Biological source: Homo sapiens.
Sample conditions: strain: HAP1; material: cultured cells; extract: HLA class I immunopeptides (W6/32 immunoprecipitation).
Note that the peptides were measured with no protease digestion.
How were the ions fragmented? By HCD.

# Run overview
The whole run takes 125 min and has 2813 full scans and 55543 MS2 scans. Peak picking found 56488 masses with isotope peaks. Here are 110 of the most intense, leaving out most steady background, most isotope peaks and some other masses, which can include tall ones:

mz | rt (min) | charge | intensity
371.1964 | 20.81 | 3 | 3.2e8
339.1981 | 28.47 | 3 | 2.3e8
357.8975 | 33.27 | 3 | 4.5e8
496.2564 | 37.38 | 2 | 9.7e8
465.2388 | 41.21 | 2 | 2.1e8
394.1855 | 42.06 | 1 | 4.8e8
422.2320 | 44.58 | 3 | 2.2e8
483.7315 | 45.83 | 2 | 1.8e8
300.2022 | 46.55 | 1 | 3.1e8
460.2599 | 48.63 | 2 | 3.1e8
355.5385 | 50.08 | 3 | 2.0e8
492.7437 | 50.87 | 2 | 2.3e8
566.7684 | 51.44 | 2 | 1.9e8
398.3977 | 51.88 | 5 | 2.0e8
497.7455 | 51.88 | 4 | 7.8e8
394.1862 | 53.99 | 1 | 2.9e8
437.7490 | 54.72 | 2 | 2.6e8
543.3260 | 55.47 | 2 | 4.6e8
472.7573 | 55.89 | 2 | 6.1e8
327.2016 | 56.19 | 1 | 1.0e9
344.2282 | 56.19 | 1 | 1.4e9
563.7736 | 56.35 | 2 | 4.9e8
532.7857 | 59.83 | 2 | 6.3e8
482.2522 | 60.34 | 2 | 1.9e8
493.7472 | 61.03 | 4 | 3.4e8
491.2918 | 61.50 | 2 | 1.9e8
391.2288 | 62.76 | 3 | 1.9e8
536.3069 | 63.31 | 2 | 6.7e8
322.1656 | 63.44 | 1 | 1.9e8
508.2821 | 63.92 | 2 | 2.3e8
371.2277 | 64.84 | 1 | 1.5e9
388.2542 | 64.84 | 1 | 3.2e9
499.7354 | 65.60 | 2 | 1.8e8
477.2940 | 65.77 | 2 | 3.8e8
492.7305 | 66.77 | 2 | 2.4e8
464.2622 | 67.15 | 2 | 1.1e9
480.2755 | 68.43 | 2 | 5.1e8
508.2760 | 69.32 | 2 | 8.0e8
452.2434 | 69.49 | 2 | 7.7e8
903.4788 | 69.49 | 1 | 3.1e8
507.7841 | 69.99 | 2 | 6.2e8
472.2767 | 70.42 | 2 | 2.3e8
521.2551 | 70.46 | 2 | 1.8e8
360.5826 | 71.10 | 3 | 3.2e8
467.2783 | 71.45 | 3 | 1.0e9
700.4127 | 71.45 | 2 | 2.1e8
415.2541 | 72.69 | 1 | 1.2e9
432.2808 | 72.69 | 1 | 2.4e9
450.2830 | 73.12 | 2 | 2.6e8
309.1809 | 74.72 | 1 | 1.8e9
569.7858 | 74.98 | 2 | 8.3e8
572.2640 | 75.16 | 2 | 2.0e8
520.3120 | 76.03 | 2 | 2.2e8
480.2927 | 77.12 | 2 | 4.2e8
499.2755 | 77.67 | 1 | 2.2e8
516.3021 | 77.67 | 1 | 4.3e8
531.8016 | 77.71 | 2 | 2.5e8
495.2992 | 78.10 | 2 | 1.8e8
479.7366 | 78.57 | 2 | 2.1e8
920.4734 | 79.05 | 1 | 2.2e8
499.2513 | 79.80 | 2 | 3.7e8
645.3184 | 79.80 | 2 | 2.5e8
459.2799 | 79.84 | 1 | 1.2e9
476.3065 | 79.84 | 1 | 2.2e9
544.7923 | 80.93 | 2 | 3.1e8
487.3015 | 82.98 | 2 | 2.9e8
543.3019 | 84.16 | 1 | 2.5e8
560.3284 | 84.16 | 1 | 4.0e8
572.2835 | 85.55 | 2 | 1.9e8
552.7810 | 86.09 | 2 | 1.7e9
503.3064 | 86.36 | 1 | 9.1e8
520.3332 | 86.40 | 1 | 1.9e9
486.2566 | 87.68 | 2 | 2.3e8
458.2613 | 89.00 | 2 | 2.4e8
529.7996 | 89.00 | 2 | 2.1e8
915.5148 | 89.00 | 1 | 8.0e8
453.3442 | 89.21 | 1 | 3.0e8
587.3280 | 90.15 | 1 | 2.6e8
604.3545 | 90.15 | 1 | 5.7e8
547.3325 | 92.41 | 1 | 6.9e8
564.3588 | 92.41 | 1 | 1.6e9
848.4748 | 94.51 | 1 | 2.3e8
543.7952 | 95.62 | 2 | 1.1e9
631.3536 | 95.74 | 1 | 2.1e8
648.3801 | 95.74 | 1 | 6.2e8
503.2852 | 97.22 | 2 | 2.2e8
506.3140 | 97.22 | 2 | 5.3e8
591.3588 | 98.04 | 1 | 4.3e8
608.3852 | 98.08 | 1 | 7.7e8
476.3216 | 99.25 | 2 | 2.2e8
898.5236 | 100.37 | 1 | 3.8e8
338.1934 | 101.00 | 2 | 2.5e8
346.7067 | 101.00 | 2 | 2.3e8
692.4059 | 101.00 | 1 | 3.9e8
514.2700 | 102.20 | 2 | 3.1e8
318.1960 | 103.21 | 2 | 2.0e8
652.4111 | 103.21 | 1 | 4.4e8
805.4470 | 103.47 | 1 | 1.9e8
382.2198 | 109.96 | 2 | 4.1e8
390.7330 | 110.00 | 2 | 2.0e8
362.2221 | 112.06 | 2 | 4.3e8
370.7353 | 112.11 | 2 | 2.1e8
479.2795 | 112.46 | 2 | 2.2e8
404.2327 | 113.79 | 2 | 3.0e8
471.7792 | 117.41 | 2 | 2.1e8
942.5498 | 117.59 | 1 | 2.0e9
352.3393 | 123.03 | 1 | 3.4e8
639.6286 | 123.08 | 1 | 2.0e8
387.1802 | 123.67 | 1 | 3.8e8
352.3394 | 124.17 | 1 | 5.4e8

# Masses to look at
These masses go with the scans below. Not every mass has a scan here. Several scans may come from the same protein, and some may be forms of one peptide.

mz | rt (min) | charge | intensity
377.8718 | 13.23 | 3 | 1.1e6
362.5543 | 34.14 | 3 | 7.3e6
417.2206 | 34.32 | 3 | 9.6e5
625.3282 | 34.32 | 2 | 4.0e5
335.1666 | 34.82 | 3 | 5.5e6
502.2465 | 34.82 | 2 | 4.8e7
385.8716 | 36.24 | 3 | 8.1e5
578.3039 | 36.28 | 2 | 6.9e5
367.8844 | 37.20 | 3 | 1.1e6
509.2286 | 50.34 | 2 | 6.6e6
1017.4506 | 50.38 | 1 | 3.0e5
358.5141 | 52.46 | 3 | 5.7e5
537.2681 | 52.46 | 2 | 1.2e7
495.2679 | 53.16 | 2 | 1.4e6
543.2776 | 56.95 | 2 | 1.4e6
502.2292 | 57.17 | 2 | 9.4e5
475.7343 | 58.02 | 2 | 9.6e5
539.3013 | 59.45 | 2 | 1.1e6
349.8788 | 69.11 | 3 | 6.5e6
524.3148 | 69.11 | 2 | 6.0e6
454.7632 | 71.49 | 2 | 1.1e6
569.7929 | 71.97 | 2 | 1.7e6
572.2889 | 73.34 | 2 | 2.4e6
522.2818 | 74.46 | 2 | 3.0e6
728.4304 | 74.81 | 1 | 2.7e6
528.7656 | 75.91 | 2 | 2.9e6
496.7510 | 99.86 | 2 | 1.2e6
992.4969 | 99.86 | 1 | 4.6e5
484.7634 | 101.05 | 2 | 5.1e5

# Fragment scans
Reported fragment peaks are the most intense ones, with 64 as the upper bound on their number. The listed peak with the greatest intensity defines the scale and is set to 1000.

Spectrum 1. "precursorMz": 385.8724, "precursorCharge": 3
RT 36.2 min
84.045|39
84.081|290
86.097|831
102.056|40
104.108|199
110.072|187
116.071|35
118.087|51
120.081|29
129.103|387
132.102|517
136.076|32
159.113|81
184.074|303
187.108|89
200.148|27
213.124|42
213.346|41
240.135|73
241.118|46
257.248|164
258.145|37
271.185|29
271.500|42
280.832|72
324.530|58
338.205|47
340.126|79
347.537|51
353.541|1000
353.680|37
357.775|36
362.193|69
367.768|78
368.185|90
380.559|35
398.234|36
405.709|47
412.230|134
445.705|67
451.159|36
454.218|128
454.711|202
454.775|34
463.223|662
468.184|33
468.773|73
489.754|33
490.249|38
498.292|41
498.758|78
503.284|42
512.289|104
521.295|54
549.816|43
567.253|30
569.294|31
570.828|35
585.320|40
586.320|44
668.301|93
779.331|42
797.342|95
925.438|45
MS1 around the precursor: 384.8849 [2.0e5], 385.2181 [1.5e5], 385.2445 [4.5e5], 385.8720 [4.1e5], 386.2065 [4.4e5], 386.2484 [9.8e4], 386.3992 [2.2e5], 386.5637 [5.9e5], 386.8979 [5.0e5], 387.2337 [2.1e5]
Marked peaks: 132.102 y1 +L, 258.145 b2 +KE, 586.320 b5 +TVQ, 362.193 b6++ +H, 405.709 b7++ +S, 925.438 b8 +D, 463.223 b8++, 240.135 b2-H2O, 241.118 b2-NH3, 569.294 b5-NH3, 353.680 b6-NH3++, 454.218 b8-H2O++, 454.711 b8-NH3++, 340.126 int(HSD), 468.184 int(QHSD), 84.045 imm(E-H2O), 84.081 imm(K-NH3), 86.097 imm(L/I), 102.056 imm(E), 110.072 imm(H)
Top candidate: KETVQHSDVL
Estimated confidence: high, 99%
From: Pyrroline-5-carboxylate reductase 1, mitochondrial (PYCR1, P32322)

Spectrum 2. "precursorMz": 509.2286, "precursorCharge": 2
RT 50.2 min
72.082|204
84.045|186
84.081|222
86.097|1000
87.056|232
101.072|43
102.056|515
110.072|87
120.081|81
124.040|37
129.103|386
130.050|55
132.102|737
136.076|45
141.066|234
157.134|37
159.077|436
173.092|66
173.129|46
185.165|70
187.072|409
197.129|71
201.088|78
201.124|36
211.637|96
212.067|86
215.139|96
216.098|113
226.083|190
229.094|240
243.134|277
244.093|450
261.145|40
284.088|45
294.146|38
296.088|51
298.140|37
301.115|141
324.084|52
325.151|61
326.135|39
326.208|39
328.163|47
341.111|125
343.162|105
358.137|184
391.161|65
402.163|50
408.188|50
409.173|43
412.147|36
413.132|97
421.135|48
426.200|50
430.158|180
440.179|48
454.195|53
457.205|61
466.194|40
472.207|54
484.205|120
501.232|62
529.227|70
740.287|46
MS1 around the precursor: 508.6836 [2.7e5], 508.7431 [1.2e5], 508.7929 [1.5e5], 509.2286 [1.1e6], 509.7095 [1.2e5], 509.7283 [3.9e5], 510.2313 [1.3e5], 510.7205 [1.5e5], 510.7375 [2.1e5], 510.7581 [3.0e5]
Marked peaks: 132.102 y1 +L, 261.145 y2 +E, 187.072 b2 +GE, 301.115 b3 +N, 430.158 b4 +E, 529.227 b5 +V, 243.134 y2-H2O, 472.207 y4-NH3, 284.088 b3-NH3, 412.147 b4-H2O, 413.132 b4-NH3, 740.287 b7-NH3, 159.077 a2, 402.163 a4, 501.232 a5, 216.098 int(EN-CO), 226.083 int(EN-H2O), 229.094 int(NN), 244.093 int(EN), 325.151 int(NEV-H2O), 328.163 int(VNN), 343.162 int(NEV), 358.137 int(NNE), 457.205 int(NEVN), 72.082 imm(V), 84.045 imm(E-H2O), 86.097 imm(L/I), 87.056 imm(N), 102.056 imm(E)
Top candidate: GENEVNNEL
Estimated confidence: high, 99%
From: CYFIP-related Rac1 interactor B (CYRIB, Q9NUQ9)

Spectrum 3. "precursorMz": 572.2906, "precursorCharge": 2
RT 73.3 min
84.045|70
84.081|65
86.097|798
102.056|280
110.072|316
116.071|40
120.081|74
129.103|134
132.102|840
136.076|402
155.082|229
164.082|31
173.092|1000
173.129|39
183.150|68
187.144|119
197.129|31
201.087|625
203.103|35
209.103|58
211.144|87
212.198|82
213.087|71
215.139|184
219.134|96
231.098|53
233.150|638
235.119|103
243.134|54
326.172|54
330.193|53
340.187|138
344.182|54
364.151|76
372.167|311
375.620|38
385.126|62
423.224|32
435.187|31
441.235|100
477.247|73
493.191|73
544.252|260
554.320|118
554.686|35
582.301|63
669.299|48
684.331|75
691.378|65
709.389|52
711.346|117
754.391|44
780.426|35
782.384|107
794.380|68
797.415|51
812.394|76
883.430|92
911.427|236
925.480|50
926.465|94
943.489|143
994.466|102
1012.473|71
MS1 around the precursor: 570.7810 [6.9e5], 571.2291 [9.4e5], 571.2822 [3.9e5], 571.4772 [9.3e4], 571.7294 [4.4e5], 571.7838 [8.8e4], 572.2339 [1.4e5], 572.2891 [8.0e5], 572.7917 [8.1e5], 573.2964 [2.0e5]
Marked peaks: 132.102 y1 +L, 233.150 y2 +T, 709.389 y6, 780.426 y7 +A, 943.489 y8 +Y, 201.087 b2 +AE, 364.151 b3 +Y, 435.187 b4 +A, 669.299 b6 +HP, 782.384 b7 +L, 911.427 b8 +E, 1012.473 b9 +T, 215.139 y2-H2O, 344.182 y3-H2O, 554.320 y5-H2O, 691.378 y6-H2O, 925.480 y8-H2O, 994.466 b9-H2O, 173.092 a2, 754.391 a7, 883.430 a8, 183.150 int(PL-CO), 203.103 int(ET-CO), 209.103 int(AH), 211.144 int(PL), 213.087 int(ET-H2O), 231.098 int(ET), 235.119 int(HP), 243.134 int(LE), 340.187 int(PLE), 372.167 int(YAH), 441.235 int(PLET), 477.247 int(HPLE), 84.045 imm(E-H2O), 86.097 imm(L/I), 102.056 imm(E), 110.072 imm(H), 136.076 imm(Y)
Top candidate: AEYAHPLETL
Estimated confidence: high, 99%
From: Methylsterol monooxygenase 1 (MSMO1, Q15800)

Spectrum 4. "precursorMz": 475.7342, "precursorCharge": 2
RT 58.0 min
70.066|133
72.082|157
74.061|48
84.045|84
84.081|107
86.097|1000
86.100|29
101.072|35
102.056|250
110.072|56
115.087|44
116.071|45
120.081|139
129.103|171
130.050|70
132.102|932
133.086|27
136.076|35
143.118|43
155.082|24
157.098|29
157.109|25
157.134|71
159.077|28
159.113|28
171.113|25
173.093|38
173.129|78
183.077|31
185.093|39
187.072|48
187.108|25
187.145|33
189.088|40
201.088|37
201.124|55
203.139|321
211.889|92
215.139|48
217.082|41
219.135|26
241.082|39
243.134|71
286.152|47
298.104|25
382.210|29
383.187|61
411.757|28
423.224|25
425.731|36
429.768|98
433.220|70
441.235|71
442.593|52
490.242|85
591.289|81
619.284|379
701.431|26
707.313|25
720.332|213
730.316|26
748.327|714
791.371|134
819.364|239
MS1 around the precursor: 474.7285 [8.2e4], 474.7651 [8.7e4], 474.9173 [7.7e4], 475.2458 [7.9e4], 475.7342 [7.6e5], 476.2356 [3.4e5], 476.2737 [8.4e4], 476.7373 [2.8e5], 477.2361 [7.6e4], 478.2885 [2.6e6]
Marked peaks: 132.102 y1 +L, 203.139 y2 +A, 286.152 b2 +RE, 433.220 b3 +F, 490.242 b4 +G, 619.284 b5 +E, 748.327 b6 +E, 819.364 b7 +A, 730.316 b6-H2O, 591.289 a5, 720.332 a6, 791.371 a7, 159.077 int(GE-CO), 173.093 int(EA-CO), 183.077 int(EA-H2O), 187.072 int(GE), 201.088 int(EA), 84.045 imm(E-H2O), 86.097 imm(L/I), 102.056 imm(E), 120.081 imm(F)
Top candidate: REFGEEAL
Estimated confidence: high, 99%
From: ADP-ribose pyrophosphatase, mitochondrial (NUDT9, Q9BW91)

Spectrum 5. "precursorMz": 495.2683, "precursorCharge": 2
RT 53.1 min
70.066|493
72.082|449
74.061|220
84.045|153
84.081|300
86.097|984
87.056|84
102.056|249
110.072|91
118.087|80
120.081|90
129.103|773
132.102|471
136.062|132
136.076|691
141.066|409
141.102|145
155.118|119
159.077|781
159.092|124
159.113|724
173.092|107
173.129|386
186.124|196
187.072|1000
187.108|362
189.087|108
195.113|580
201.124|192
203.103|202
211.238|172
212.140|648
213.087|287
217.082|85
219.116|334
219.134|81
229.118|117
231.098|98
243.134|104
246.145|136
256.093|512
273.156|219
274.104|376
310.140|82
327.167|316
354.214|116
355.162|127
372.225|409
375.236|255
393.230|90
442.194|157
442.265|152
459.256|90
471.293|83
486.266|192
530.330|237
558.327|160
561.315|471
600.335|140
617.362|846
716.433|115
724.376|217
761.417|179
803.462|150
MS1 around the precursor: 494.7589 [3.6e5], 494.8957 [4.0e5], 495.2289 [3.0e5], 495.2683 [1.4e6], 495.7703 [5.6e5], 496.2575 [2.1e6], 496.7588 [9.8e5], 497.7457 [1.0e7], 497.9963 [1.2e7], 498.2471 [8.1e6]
Marked peaks: 132.102 y1 +L, 246.145 y2 +N, 530.330 y5 +GKV, 617.362 y6 +S, 716.433 y7 +V, 803.462 y8 +S, 187.072 b2 +GE, 274.104 b3 +S, 229.118 y2-NH3, 600.335 y6-NH3, 393.230 y8-H2O++, 256.093 b3-H2O, 355.162 b4-H2O, 442.194 b5-H2O, 159.077 a2, 486.266 precursor-H2O++, 273.156 int(SGK), 372.225 int(VSGK), 72.082 imm(V), 84.045 imm(E-H2O), 84.081 imm(K-NH3), 86.097 imm(L/I), 87.056 imm(N), 102.056 imm(E)
Top candidate: GESVSGKVNL
Estimated confidence: high, 99%
From: Vacuolar protein sorting-associated protein 26A (VPS26A, O75436)

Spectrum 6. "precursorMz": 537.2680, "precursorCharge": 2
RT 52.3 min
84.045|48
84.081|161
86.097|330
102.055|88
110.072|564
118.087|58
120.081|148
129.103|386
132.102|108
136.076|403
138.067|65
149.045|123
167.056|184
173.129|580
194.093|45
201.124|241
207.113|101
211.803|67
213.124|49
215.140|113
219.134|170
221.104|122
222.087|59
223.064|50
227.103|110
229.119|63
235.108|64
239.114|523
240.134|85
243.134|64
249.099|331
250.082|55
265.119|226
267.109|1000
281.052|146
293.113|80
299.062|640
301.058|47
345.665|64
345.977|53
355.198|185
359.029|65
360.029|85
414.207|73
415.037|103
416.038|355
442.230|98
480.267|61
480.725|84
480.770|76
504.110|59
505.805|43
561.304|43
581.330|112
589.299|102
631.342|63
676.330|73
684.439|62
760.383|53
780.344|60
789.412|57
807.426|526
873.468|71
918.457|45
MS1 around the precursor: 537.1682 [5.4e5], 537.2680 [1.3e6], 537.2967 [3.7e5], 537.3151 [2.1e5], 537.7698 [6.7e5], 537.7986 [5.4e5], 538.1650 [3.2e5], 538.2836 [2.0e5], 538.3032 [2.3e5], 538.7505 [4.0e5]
Marked peaks: 132.102 y1 +L, 219.134 y2 +S, 581.330 y5 +KSF, 807.426 y7 +PE, 267.109 b2 +HE, 201.124 y2-H2O, 789.412 y7-H2O, 918.457 y8-H2O, 249.099 b2-H2O, 345.665 b6-H2O++, 239.114 a2, 207.113 int(SF-CO), 227.103 int(EP), 235.108 int(SF), 355.198 int(PEK), 442.230 int(PEKS), 589.299 int(PEKSF), 676.330 int(PEKSFS), 84.045 imm(E-H2O), 84.081 imm(K-NH3), 86.097 imm(L/I), 102.055 imm(E), 110.072 imm(H), 120.081 imm(F)
Top candidate: HEPEKSFSL
Estimated confidence: high, 99%
From: Zinc finger protein 655 (ZNF655, Q8N720)

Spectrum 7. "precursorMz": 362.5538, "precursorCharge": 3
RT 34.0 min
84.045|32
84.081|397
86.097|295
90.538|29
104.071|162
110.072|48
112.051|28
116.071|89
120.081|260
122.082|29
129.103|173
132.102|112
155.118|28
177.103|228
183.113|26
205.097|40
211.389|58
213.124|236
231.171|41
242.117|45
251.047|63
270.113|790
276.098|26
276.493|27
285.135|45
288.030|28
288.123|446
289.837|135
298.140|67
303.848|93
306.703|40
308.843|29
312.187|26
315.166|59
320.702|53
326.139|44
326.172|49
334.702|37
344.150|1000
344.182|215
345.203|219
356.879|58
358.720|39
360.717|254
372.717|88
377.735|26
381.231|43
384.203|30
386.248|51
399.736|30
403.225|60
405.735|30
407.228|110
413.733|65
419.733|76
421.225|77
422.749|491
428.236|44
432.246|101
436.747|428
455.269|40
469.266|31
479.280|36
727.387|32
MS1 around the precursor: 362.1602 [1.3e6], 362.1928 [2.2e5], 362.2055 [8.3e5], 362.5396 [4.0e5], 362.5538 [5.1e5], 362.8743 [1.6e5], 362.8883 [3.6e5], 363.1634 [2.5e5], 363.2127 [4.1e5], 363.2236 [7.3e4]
Marked peaks: 132.102 y1 +L, 231.171 y2 +V, 386.248 y6++, 479.280 y8++ +AD, 315.166 b3 +KAD, 377.735 y6-NH3++, 183.113 b2-NH3, 298.140 b3-NH3, 419.733 b7-NH3++, 469.266 b8-NH3++, 356.879 precursor-NH3+++, 84.081 imm(K-NH3), 86.097 imm(L/I), 110.072 imm(H), 120.081 imm(F)
Top candidate: KADKKFHVL
Estimated confidence: low, 60%
From: SKA complex subunit 1 (SKA1, Q96BD8), if the peptide is right

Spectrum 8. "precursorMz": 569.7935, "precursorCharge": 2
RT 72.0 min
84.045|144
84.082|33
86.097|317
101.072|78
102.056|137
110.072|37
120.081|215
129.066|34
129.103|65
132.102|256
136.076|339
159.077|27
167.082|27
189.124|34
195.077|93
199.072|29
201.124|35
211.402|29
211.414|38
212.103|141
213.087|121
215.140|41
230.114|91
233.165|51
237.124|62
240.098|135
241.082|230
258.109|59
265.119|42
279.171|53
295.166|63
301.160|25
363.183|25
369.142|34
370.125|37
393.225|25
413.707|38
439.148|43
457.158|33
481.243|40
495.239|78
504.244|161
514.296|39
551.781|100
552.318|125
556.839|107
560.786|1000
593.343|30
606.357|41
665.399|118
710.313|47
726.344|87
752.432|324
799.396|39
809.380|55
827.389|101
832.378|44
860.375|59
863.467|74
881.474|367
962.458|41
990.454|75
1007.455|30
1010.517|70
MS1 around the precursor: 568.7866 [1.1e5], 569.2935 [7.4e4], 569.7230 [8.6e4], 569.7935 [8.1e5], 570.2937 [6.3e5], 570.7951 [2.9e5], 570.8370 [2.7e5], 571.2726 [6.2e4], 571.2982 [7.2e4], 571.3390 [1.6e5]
Marked peaks: 132.102 y1 +L, 295.166 y2 +Y, 552.318 y4 +RT, 665.399 y5 +L, 752.432 y6 +S, 881.474 y7 +E, 1010.517 y8 +E, 258.109 b2 +QE, 504.244 b8++, 863.467 y7-H2O, 240.098 b2-H2O, 241.082 b2-NH3, 369.142 b3-H2O, 370.125 b3-NH3, 457.158 b4-NH3, 726.344 b6-NH3, 363.183 b6-H2O++, 827.389 b7-NH3, 413.707 b7-H2O++, 990.454 b8-NH3, 495.239 b8-H2O++, 101.072 a1, 230.114 a2, 560.786 precursor-H2O++, 201.124 int(SL), 237.124 int(TY-CO), 265.119 int(TY), 84.045 imm(E-H2O), 86.097 imm(L/I), 102.056 imm(E), 136.076 imm(Y)
Top candidate: QEESLRTYL
Estimated confidence: high, 99%
From: Eukaryotic translation initiation factor 3 subunit C-like protein (EIF3CL, B5ME19) (or a close relative)

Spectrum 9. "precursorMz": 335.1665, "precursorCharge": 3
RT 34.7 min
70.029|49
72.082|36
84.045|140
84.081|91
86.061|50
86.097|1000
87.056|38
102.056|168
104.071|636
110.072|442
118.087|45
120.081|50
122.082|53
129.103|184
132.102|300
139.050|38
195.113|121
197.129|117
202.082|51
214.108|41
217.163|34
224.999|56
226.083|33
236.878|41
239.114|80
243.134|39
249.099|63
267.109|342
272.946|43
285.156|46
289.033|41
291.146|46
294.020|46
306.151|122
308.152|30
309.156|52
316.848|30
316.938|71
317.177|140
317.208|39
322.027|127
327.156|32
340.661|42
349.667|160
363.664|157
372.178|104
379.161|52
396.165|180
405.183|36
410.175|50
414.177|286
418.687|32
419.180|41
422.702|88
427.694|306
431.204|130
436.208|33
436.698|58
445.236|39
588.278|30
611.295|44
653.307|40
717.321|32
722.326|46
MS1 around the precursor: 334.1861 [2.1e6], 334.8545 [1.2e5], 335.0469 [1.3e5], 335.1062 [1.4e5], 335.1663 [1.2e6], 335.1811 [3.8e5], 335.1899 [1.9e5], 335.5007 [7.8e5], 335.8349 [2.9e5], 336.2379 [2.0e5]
Marked peaks: 132.102 y1 +L, 267.109 b2 +HE, 414.177 b3 +F, 372.178 b6++ +KSN, 436.698 b7++ +E, 243.134 y2-H2O, 249.099 b2-H2O, 396.165 b3-H2O, 611.295 b5-H2O, 306.151 b5-H2O++, 363.664 b6-NH3++, 427.694 b7-H2O++, 239.114 a2, 202.082 int(SN), 84.045 imm(E-H2O), 84.081 imm(K-NH3), 86.097 imm(L/I), 87.056 imm(N), 102.056 imm(E), 110.072 imm(H), 120.081 imm(F)
Top candidate: HEFKSNEL
Estimated confidence: fairly high, 95%
From: Exportin-2 (CSE1L, P55060)

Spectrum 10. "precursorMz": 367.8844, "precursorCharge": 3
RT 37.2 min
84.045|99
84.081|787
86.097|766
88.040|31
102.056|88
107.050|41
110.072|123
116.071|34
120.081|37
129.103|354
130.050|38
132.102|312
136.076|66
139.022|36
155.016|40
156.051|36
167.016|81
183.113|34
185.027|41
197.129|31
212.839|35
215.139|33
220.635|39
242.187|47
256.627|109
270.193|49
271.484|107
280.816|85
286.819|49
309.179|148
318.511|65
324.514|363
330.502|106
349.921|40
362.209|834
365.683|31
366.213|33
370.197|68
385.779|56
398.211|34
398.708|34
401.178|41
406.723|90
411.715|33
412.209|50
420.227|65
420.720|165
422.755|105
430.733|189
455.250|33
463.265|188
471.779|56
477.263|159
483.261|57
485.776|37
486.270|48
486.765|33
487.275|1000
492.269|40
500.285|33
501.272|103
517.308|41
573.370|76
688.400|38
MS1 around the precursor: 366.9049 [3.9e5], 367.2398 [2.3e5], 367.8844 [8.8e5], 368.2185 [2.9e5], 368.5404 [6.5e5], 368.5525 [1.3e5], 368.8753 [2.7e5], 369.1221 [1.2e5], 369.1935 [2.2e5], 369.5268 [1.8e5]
Marked peaks: 132.102 y1 +L, 573.370 y5, 688.400 y6 +D, 422.755 y7++ +R, 487.275 y8++ +E, 485.776 b8++, 256.627 b4-NH3++, 370.197 b6-NH3++, 420.227 b7-H2O++, 420.720 b7-NH3++, 477.263 b8-NH3++, 362.209 precursor-NH3+++, 197.129 int(TL-H2O), 215.139 int(TL), 401.178 int(ERD), 84.045 imm(E-H2O), 84.081 imm(K-NH3), 86.097 imm(L/I), 88.040 imm(D), 102.056 imm(E)
Top candidate: KERDARTLL
Estimated confidence: high, 99%
From: Nucleolin (NCL, P19338)

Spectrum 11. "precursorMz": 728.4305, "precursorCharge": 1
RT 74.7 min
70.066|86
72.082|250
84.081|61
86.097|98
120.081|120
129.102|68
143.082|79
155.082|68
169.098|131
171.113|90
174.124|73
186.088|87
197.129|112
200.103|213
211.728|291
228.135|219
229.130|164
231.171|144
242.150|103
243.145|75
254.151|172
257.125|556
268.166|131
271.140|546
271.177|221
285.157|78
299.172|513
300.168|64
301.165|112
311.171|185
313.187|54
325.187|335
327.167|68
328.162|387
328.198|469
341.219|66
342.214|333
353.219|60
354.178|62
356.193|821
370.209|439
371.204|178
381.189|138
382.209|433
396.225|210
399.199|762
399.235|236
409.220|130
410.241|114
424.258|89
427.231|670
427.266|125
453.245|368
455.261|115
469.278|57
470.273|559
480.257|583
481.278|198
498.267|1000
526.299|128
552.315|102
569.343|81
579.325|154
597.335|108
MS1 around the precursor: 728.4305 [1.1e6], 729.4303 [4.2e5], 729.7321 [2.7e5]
Marked peaks: 231.171 y2 +VL, 143.082 b2 +AA, 242.150 b3 +V, 299.172 b4 +G, 370.209 b5 +A, 427.231 b6 +G, 498.267 b7 +A, 597.335 b8 +V, 341.219 y4-H2O, 409.220 b6-H2O, 480.257 b7-H2O, 579.325 b8-H2O, 271.177 a4, 342.214 a5, 399.235 a6, 470.273 a7, 569.343 a8, 186.088 int(GAG), 200.103 int(AGA), 228.135 int(AVG), 257.125 int(GAGA), 285.157 int(VGAG), 72.082 imm(V), 86.097 imm(L/I)
Top candidate: AAVGAGAVL
Estimated confidence: medium, 80%
Not ruled out: ALGAGGAVL - very low, 15%
More than one peptide fits the precursor and some of the fragments.
From: Transmembrane protein 160 (TMEM160, Q9NX00), if the peptide is right

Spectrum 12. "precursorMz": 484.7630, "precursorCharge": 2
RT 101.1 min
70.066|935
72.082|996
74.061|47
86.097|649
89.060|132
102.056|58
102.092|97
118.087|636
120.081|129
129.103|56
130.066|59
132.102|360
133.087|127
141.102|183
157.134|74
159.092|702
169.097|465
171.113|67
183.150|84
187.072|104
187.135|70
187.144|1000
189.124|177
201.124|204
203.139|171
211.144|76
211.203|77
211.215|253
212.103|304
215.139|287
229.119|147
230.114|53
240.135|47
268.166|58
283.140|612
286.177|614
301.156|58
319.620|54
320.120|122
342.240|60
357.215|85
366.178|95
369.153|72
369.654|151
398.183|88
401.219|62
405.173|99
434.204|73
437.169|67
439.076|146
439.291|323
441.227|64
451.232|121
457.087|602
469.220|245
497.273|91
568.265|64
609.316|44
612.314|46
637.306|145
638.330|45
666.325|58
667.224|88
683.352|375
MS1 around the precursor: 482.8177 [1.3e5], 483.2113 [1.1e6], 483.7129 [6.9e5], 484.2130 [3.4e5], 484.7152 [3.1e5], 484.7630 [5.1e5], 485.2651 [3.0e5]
Marked peaks: 118.087 y1 +V, 189.124 y2 +A, 286.177 y3 +P, 357.215 y4 +A, 215.139 b2 +TI, 401.219 b3 +W, 612.314 b5 +PN, 683.352 b6 +A, 171.113 y2-H2O, 268.166 y3-H2O, 666.325 b6-NH3, 74.061 a1, 187.144 a2, 141.102 int(AP-CO), 169.097 int(AP), 212.103 int(PN), 240.135 int(APA), 283.140 int(PNA), 398.183 int(WPN), 451.232 int(PNAPA), 469.220 int(WPNA), 70.066 imm(P), 72.082 imm(V), 86.097 imm(L/I), 159.092 imm(W)
Top candidate: TIWPNAPAV
Estimated confidence: high, 99%
From: G protein-coupled receptor associated sorting protein 3 (GPRASP3, Q6PI77)

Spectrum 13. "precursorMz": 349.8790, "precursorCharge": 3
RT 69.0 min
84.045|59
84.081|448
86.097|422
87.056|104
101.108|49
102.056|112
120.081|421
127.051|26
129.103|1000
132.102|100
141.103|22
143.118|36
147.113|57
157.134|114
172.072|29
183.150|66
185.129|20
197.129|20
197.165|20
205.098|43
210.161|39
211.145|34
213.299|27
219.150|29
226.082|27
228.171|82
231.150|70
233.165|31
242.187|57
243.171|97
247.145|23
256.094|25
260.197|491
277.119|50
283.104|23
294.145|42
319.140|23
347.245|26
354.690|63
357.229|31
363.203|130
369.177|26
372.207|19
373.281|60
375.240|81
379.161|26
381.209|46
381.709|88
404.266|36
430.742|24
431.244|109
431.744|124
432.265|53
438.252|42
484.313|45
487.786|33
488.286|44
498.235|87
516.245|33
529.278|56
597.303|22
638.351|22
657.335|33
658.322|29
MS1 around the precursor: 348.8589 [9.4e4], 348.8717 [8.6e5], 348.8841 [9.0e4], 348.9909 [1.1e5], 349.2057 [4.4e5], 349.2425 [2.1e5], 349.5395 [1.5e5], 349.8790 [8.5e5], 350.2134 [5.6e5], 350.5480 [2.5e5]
Marked peaks: 132.102 y1 +L, 260.197 y2 +K, 373.281 y3 +I, 228.171 b2 +KV, 375.240 b3 +F, 432.265 b4 +G, 242.187 y2-H2O, 243.171 y2-NH3, 484.313 y4-H2O, 210.161 b2-H2O, 211.145 b2-NH3, 357.229 b3-H2O, 529.278 b5-NH3, 657.335 b6-H2O, 658.322 b6-NH3, 101.108 a1, 347.245 a3, 404.266 a4, 319.140 int(FGN), 84.045 imm(E-H2O), 84.081 imm(K-NH3), 86.097 imm(L/I), 87.056 imm(N), 102.056 imm(E), 120.081 imm(F)
Top candidate: KVFGNEIKL
Estimated confidence: high, 99%
From: Nucleolin (NCL, P19338)

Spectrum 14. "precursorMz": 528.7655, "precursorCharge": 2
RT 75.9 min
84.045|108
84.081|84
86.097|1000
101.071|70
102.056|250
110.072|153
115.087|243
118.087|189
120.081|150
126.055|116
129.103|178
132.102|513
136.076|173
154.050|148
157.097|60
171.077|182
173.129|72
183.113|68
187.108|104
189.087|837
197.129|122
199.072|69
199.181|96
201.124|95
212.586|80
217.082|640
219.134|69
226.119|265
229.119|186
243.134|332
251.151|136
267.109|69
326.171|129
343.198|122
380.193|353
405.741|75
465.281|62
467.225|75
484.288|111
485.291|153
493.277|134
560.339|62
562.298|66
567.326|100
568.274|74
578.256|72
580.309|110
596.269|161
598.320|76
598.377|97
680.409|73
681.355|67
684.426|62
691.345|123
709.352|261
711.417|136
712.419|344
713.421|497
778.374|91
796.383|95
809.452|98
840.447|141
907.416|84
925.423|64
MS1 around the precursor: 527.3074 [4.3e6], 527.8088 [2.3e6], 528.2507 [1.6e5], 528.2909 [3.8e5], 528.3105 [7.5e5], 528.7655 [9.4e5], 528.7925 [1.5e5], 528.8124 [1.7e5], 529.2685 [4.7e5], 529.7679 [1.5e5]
Marked peaks: 132.102 y1 +L, 598.320 y5, 840.447 y7 +LE, 217.082 b2 +SE, 596.269 b5 +LEH, 709.352 b6 +L, 796.383 b7 +S, 925.423 b8 +E, 243.134 y2-H2O, 580.309 y5-H2O, 199.072 b2-H2O, 578.256 b5-H2O, 691.345 b6-H2O, 778.374 b7-H2O, 907.416 b8-H2O, 189.087 a2, 568.274 a5, 681.355 a6, 173.129 int(LS-CO), 183.113 int(LS-H2O), 201.124 int(LS), 251.151 int(HL), 267.109 int(EH), 380.193 int(LEH), 467.225 int(EHLS), 493.277 int(LEHL), 84.045 imm(E-H2O), 86.097 imm(L/I), 102.056 imm(E), 110.072 imm(H)
Top candidate: SELEHLSEL
Estimated confidence: high, 99%
From: Cilia- and flagella-associated protein 119 (CFAP119, A1A4V9)

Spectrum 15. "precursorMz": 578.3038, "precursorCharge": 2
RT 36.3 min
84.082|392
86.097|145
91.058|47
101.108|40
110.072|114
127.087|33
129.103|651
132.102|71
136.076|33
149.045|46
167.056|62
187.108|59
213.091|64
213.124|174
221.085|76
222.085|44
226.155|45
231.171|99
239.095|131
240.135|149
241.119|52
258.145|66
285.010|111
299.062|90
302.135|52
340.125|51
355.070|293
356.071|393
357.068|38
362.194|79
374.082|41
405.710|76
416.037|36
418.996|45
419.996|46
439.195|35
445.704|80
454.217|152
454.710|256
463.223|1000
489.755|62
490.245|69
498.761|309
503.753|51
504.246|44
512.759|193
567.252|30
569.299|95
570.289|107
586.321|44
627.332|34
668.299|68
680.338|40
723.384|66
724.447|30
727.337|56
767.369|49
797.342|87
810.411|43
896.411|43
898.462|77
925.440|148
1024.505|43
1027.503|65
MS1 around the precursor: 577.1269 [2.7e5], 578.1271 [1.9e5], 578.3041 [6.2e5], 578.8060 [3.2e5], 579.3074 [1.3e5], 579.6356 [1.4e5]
The same neutral mass as scan 1, in a different charge state and at about the same time. The peaks in common include scan 1's b2, b5, b6++, b7++, b8, b8++ and y1.
Marked peaks: 132.102 y1 +L, 231.171 y2 +V, 570.289 y5 +HSD, 898.462 y8 +TVQ, 1027.503 y9 +E, 258.145 b2 +KE, 586.321 b5 +TVQ, 723.384 b6 +H, 362.194 b6++, 810.411 b7 +S, 405.710 b7++, 925.440 b8 +D, 463.223 b8++, 1024.505 b9 +V, 512.759 b9++, 680.338 y6-H2O, 240.135 b2-H2O, 241.119 b2-NH3, 454.217 b8-H2O++, 454.710 b8-NH3++, 503.753 b9-H2O++, 504.246 b9-NH3++, 101.108 a1, 569.299 precursor-H2O++, 302.135 int(SDV), 340.125 int(HSD), 439.195 int(HSDV), 84.082 imm(K-NH3), 86.097 imm(L/I), 110.072 imm(H)
Top candidate: KETVQHSDVL
Estimated confidence: high, 99%
From: Pyrroline-5-carboxylate reductase 1, mitochondrial (PYCR1, P32322)

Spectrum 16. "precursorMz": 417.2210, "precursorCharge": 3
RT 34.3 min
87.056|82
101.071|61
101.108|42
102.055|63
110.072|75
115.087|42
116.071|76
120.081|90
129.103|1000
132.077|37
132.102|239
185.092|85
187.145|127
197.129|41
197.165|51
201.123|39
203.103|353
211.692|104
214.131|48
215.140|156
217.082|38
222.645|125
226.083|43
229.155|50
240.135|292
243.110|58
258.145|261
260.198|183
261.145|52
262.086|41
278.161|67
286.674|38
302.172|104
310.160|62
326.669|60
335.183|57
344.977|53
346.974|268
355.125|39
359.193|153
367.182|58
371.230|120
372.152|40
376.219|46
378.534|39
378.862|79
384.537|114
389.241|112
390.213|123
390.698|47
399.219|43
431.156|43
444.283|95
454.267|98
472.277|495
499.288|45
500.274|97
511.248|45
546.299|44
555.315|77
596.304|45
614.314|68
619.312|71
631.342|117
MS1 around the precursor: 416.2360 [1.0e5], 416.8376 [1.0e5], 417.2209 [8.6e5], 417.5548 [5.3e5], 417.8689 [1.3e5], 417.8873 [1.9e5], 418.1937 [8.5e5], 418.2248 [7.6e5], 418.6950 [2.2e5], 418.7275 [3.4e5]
Marked peaks: 132.102 y1 +L, 260.198 y2 +K, 389.241 y3 +E, 631.342 y5 +NQ, 258.145 b2 +KE, 359.193 b3 +T, 472.277 b4 +I, 619.312 b5 +M(ox), 310.160 b5++, 367.182 b6++ +N, 371.230 y3-H2O, 499.288 y4-H2O, 500.274 y4-NH3, 614.314 y5-NH3, 240.135 b2-H2O, 454.267 b4-H2O, 555.315 b5-CH4SO, 101.108 a1, 444.283 a4, 372.152 int(NQE), 87.056 imm(N), 101.071 imm(Q), 102.055 imm(E)
Top candidate: KETIM(ox)NQEKL
Estimated confidence: high, 99%
From: Transcription factor BTF3 (BTF3, P20290)

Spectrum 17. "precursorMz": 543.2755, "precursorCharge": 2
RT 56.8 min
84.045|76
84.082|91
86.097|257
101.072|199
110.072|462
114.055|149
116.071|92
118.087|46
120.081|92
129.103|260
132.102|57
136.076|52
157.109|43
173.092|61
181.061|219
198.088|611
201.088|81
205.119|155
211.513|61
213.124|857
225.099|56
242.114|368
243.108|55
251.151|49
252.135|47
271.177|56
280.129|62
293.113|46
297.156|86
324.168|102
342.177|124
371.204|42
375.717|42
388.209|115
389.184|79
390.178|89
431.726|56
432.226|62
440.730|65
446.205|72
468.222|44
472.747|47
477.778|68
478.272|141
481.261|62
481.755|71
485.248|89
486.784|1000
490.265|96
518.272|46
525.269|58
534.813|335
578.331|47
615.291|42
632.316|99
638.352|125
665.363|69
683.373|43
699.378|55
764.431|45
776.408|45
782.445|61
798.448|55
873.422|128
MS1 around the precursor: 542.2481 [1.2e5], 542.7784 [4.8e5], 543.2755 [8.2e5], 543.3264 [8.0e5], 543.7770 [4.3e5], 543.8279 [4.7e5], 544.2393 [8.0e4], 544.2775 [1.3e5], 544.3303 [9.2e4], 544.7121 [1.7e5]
Marked peaks: 116.071 y1 +P, 213.124 y2 +P, 114.055 b1 +(ac)-A, 242.114 b2 +Q, 389.184 b3 +F, 446.205 b4 +G, 873.422 b8, 243.108 int(GGQ), 371.204 int(QKN), 390.178 int(QFGG), 84.045 imm(Q-NH3), 84.082 imm(K-NH3), 101.072 imm(Q), 120.081 imm(F)
Top candidate: (ac)-AQFGGQKNPP
Estimated confidence: medium, 70%
From: Cell division cycle and apoptosis regulator protein 1 (CCAR1, Q8IX12), if the peptide is right

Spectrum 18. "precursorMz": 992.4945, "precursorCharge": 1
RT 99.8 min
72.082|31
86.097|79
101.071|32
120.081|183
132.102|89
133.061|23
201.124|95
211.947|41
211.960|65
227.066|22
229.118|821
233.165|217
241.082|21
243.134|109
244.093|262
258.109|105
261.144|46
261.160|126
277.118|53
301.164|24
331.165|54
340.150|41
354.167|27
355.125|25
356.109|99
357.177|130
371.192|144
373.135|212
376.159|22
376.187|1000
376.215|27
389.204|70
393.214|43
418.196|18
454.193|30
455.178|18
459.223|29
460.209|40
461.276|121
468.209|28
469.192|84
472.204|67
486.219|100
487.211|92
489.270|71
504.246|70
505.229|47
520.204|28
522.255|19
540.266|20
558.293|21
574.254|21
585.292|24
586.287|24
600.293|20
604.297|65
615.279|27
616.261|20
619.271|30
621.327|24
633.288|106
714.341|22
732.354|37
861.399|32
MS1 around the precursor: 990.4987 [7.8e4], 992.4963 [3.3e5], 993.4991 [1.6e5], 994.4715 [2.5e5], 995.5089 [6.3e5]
Marked peaks: 132.102 y1 +L, 261.144 y2 +E, 389.204 y3 +Q, 229.118 b2 +VE, 376.187 b3 +F, 489.270 b4 +I, 604.297 b5 +D, 732.354 b6 +Q, 861.399 b7 +E, 243.134 y2-H2O, 371.192 y3-H2O, 486.219 y4-H2O, 600.293 y5-NH3, 586.287 b5-H2O, 714.341 b6-H2O, 201.124 a2, 461.276 a4, 233.165 int(FI-CO), 244.093 int(DQ), 258.109 int(QE), 261.160 int(FI), 277.118 int(EF), 355.125 int(DQE-H2O), 357.177 int(IDQ), 373.135 int(DQE), 504.246 int(FIDQ), 505.229 int(EFID), 72.082 imm(V), 86.097 imm(L/I), 101.071 imm(Q), 120.081 imm(F)
Top candidate: VEFIDQEL
Estimated confidence: high, 99%
From: 26S proteasome non-ATPase regulatory subunit 6 (PSMD6, Q15008)

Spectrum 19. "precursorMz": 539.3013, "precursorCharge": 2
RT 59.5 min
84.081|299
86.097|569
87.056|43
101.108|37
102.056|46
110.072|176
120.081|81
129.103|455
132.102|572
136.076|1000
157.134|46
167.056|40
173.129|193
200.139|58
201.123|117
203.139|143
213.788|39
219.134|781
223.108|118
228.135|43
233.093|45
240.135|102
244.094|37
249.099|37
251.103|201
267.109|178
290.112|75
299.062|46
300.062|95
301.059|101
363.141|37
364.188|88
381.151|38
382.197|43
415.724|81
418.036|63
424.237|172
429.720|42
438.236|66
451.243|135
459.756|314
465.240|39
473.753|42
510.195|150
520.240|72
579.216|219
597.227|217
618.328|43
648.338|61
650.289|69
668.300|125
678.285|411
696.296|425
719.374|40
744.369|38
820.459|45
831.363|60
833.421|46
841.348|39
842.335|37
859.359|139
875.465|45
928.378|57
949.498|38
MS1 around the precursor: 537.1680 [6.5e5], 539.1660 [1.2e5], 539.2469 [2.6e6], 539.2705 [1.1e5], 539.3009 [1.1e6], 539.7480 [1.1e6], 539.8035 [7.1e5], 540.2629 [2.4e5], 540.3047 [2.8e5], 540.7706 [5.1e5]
Marked peaks: 132.102 y1 +L, 203.139 y2 +A, 820.459 y7, 949.498 y8 +E, 520.240 b4, 648.338 b5 +K, 875.465 b7 +NI, 438.236 b7++, 473.753 b8++ +A, 240.135 b2-H2O, 744.369 b6-H2O, 429.720 b7-NH3++, 465.240 b8-NH3++, 101.108 a1, 84.081 imm(K-NH3), 86.097 imm(L/I), 87.056 imm(N), 102.056 imm(E), 120.081 imm(F)
Top candidate: KEFDKNIAL
Estimated confidence: high, 99%
From: FYVE, RhoGEF and PH domain-containing protein 6 (FGD6, Q6ZV73)

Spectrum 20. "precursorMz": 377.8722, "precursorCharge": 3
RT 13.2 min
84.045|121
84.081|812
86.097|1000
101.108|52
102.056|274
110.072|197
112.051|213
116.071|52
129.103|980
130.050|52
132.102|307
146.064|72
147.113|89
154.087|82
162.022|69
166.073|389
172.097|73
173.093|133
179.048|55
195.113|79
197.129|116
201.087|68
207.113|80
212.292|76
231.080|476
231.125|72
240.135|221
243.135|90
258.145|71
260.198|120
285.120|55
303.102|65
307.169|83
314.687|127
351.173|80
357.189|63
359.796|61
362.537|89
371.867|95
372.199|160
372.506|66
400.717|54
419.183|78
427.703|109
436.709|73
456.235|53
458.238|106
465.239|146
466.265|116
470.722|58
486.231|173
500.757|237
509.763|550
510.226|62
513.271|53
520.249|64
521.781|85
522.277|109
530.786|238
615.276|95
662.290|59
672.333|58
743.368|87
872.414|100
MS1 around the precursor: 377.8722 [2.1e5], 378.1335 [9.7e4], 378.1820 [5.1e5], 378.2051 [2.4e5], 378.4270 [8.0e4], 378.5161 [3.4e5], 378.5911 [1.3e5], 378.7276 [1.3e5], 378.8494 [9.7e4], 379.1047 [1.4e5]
Marked peaks: 132.102 y1 +L, 260.198 y2 +K, 466.265 y7++, 530.786 y8++ +E, 201.087 b2 +AE, 357.189 b3 +R, 486.231 b4 +E, 615.276 b5 +E, 743.368 b6 +K, 872.414 b7 +E, 436.709 b7++, 500.757 b8++ +K, 314.687 y5-H2O++, 521.781 y8-H2O++, 522.277 y8-NH3++, 427.703 b7-H2O++, 173.093 a2, 458.238 a4, 371.867 precursor-H2O+++, 372.199 precursor-NH3+++, 84.045 imm(E-H2O), 84.081 imm(K-NH3), 86.097 imm(L/I), 101.108 imm(K), 102.056 imm(E)
Top candidate: AEREEKEKL
Estimated confidence: high, 99%
From: Chromatin assembly factor 1 subunit A (CHAF1A, Q13111)

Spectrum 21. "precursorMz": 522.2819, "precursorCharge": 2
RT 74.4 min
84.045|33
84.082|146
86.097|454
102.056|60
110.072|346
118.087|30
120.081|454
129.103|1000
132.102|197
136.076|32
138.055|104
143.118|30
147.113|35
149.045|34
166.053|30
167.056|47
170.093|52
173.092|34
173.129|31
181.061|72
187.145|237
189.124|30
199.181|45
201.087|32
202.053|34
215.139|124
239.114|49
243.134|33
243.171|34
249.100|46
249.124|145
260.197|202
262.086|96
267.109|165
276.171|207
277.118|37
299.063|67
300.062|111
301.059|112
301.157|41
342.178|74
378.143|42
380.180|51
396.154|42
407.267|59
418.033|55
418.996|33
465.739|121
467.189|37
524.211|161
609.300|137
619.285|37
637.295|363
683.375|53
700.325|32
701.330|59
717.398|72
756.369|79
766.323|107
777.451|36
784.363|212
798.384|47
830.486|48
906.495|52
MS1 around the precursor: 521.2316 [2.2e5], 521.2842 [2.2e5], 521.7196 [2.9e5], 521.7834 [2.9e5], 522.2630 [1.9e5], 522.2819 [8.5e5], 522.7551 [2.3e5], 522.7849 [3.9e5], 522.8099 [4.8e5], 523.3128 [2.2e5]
Marked peaks: 132.102 y1 +L, 260.197 y2 +K, 407.267 y3 +F, 777.451 y7, 906.495 y8 +E, 267.109 b2 +HE, 396.154 b3 +E, 467.189 b4 +A, 524.211 b5 +G, 637.295 b6 +I, 784.363 b7 +F, 243.171 y2-NH3, 249.100 b2-H2O, 378.143 b3-H2O, 619.285 b6-H2O, 239.114 a2, 609.300 a6, 756.369 a7, 173.092 int(EA-CO), 201.087 int(EA), 276.171 int(FK), 84.045 imm(E-H2O), 84.082 imm(K-NH3), 86.097 imm(L/I), 102.056 imm(E), 110.072 imm(H), 120.081 imm(F)
Top candidate: HEEAGIFKL
Estimated confidence: high, 99%
From: Meiotic recombination protein DMC1/LIM15 homolog (DMC1, Q14565)

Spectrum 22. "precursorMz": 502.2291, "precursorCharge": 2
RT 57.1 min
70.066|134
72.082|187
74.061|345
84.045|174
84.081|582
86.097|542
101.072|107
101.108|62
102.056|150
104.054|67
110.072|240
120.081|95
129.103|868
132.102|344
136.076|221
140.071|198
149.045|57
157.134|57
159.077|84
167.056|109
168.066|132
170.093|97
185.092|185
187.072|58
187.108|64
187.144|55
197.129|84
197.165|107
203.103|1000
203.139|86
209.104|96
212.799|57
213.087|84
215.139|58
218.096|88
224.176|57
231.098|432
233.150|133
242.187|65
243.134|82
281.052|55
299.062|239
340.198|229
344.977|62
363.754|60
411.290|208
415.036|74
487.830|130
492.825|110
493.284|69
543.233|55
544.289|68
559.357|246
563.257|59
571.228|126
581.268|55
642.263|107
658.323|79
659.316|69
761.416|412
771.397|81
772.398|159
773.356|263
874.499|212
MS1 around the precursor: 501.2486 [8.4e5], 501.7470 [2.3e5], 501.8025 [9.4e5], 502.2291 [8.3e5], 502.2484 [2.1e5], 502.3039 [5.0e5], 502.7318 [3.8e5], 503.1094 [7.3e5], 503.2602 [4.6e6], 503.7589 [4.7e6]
Marked peaks: 132.102 y1 +I, 203.139 y2 +A, 340.198 y3 +H, 544.289 y5 +GF, 773.356 y7 +DN, 231.098 b2 +TE, 213.087 b2-H2O, 74.061 a1, 203.103 a2, 84.045 imm(E-H2O), 86.097 imm(L/I), 102.056 imm(E), 110.072 imm(H), 120.081 imm(F)
Top candidate: TEDNGFHAI
Estimated confidence: high, 99%
From: Breast cancer type 1 susceptibility protein (BRCA1, P38398)

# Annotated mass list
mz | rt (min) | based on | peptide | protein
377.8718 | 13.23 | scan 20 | AEREEKEKL | CHAF1A
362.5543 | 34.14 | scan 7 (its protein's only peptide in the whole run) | KADKKFHVL (uncertain) | SKA1, if the peptide is right (rests on one peptide)
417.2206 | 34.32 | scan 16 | KETIM(ox)NQEKL | BTF3
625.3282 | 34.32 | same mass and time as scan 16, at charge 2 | KETIM(ox)NQEKL | BTF3
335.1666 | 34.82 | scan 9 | HEFKSNEL | CSE1L
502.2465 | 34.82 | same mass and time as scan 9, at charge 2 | HEFKSNEL | CSE1L
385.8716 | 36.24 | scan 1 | KETVQHSDVL | PYCR1
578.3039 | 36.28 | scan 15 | KETVQHSDVL | PYCR1
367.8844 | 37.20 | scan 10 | KERDARTLL | NCL
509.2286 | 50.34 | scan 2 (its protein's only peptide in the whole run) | GENEVNNEL | CYRIB (rests on one peptide)
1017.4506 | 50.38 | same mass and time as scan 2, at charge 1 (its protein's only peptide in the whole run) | GENEVNNEL | CYRIB (rests on one peptide)
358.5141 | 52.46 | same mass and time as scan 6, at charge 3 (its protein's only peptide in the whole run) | HEPEKSFSL | ZNF655 (rests on one peptide)
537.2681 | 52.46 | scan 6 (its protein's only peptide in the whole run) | HEPEKSFSL | ZNF655 (rests on one peptide)
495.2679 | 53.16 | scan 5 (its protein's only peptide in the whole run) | GESVSGKVNL | VPS26A (rests on one peptide)
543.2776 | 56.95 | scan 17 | (ac)-AQFGGQKNPP (uncertain) | CCAR1, if the peptide is right
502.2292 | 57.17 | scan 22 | TEDNGFHAI | BRCA1
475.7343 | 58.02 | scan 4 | REFGEEAL | NUDT9
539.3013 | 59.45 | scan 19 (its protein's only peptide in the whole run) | KEFDKNIAL | FGD6 (rests on one peptide)
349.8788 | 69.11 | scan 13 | KVFGNEIKL | NCL
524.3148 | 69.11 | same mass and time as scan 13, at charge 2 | KVFGNEIKL | NCL
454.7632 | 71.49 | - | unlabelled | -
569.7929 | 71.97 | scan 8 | QEESLRTYL | EIF3CL (or a close relative)
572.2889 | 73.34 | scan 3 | AEYAHPLETL | MSMO1
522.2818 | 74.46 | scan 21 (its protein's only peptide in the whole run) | HEEAGIFKL | DMC1 (rests on one peptide)
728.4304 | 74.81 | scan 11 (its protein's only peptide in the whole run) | AAVGAGAVL (uncertain) | TMEM160, if the peptide is right (rests on one peptide)
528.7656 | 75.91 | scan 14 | SELEHLSEL | CFAP119
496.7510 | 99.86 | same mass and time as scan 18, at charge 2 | VEFIDQEL | PSMD6
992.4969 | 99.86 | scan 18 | VEFIDQEL | PSMD6
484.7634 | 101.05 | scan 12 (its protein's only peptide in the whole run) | TIWPNAPAV | GPRASP3 (rests on one peptide)

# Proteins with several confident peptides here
- Scans 10 and 13: 2 peptides of Nucleolin (NCL, P19338). These scans cover residues 370-378 and 388-396 of its 710 residues.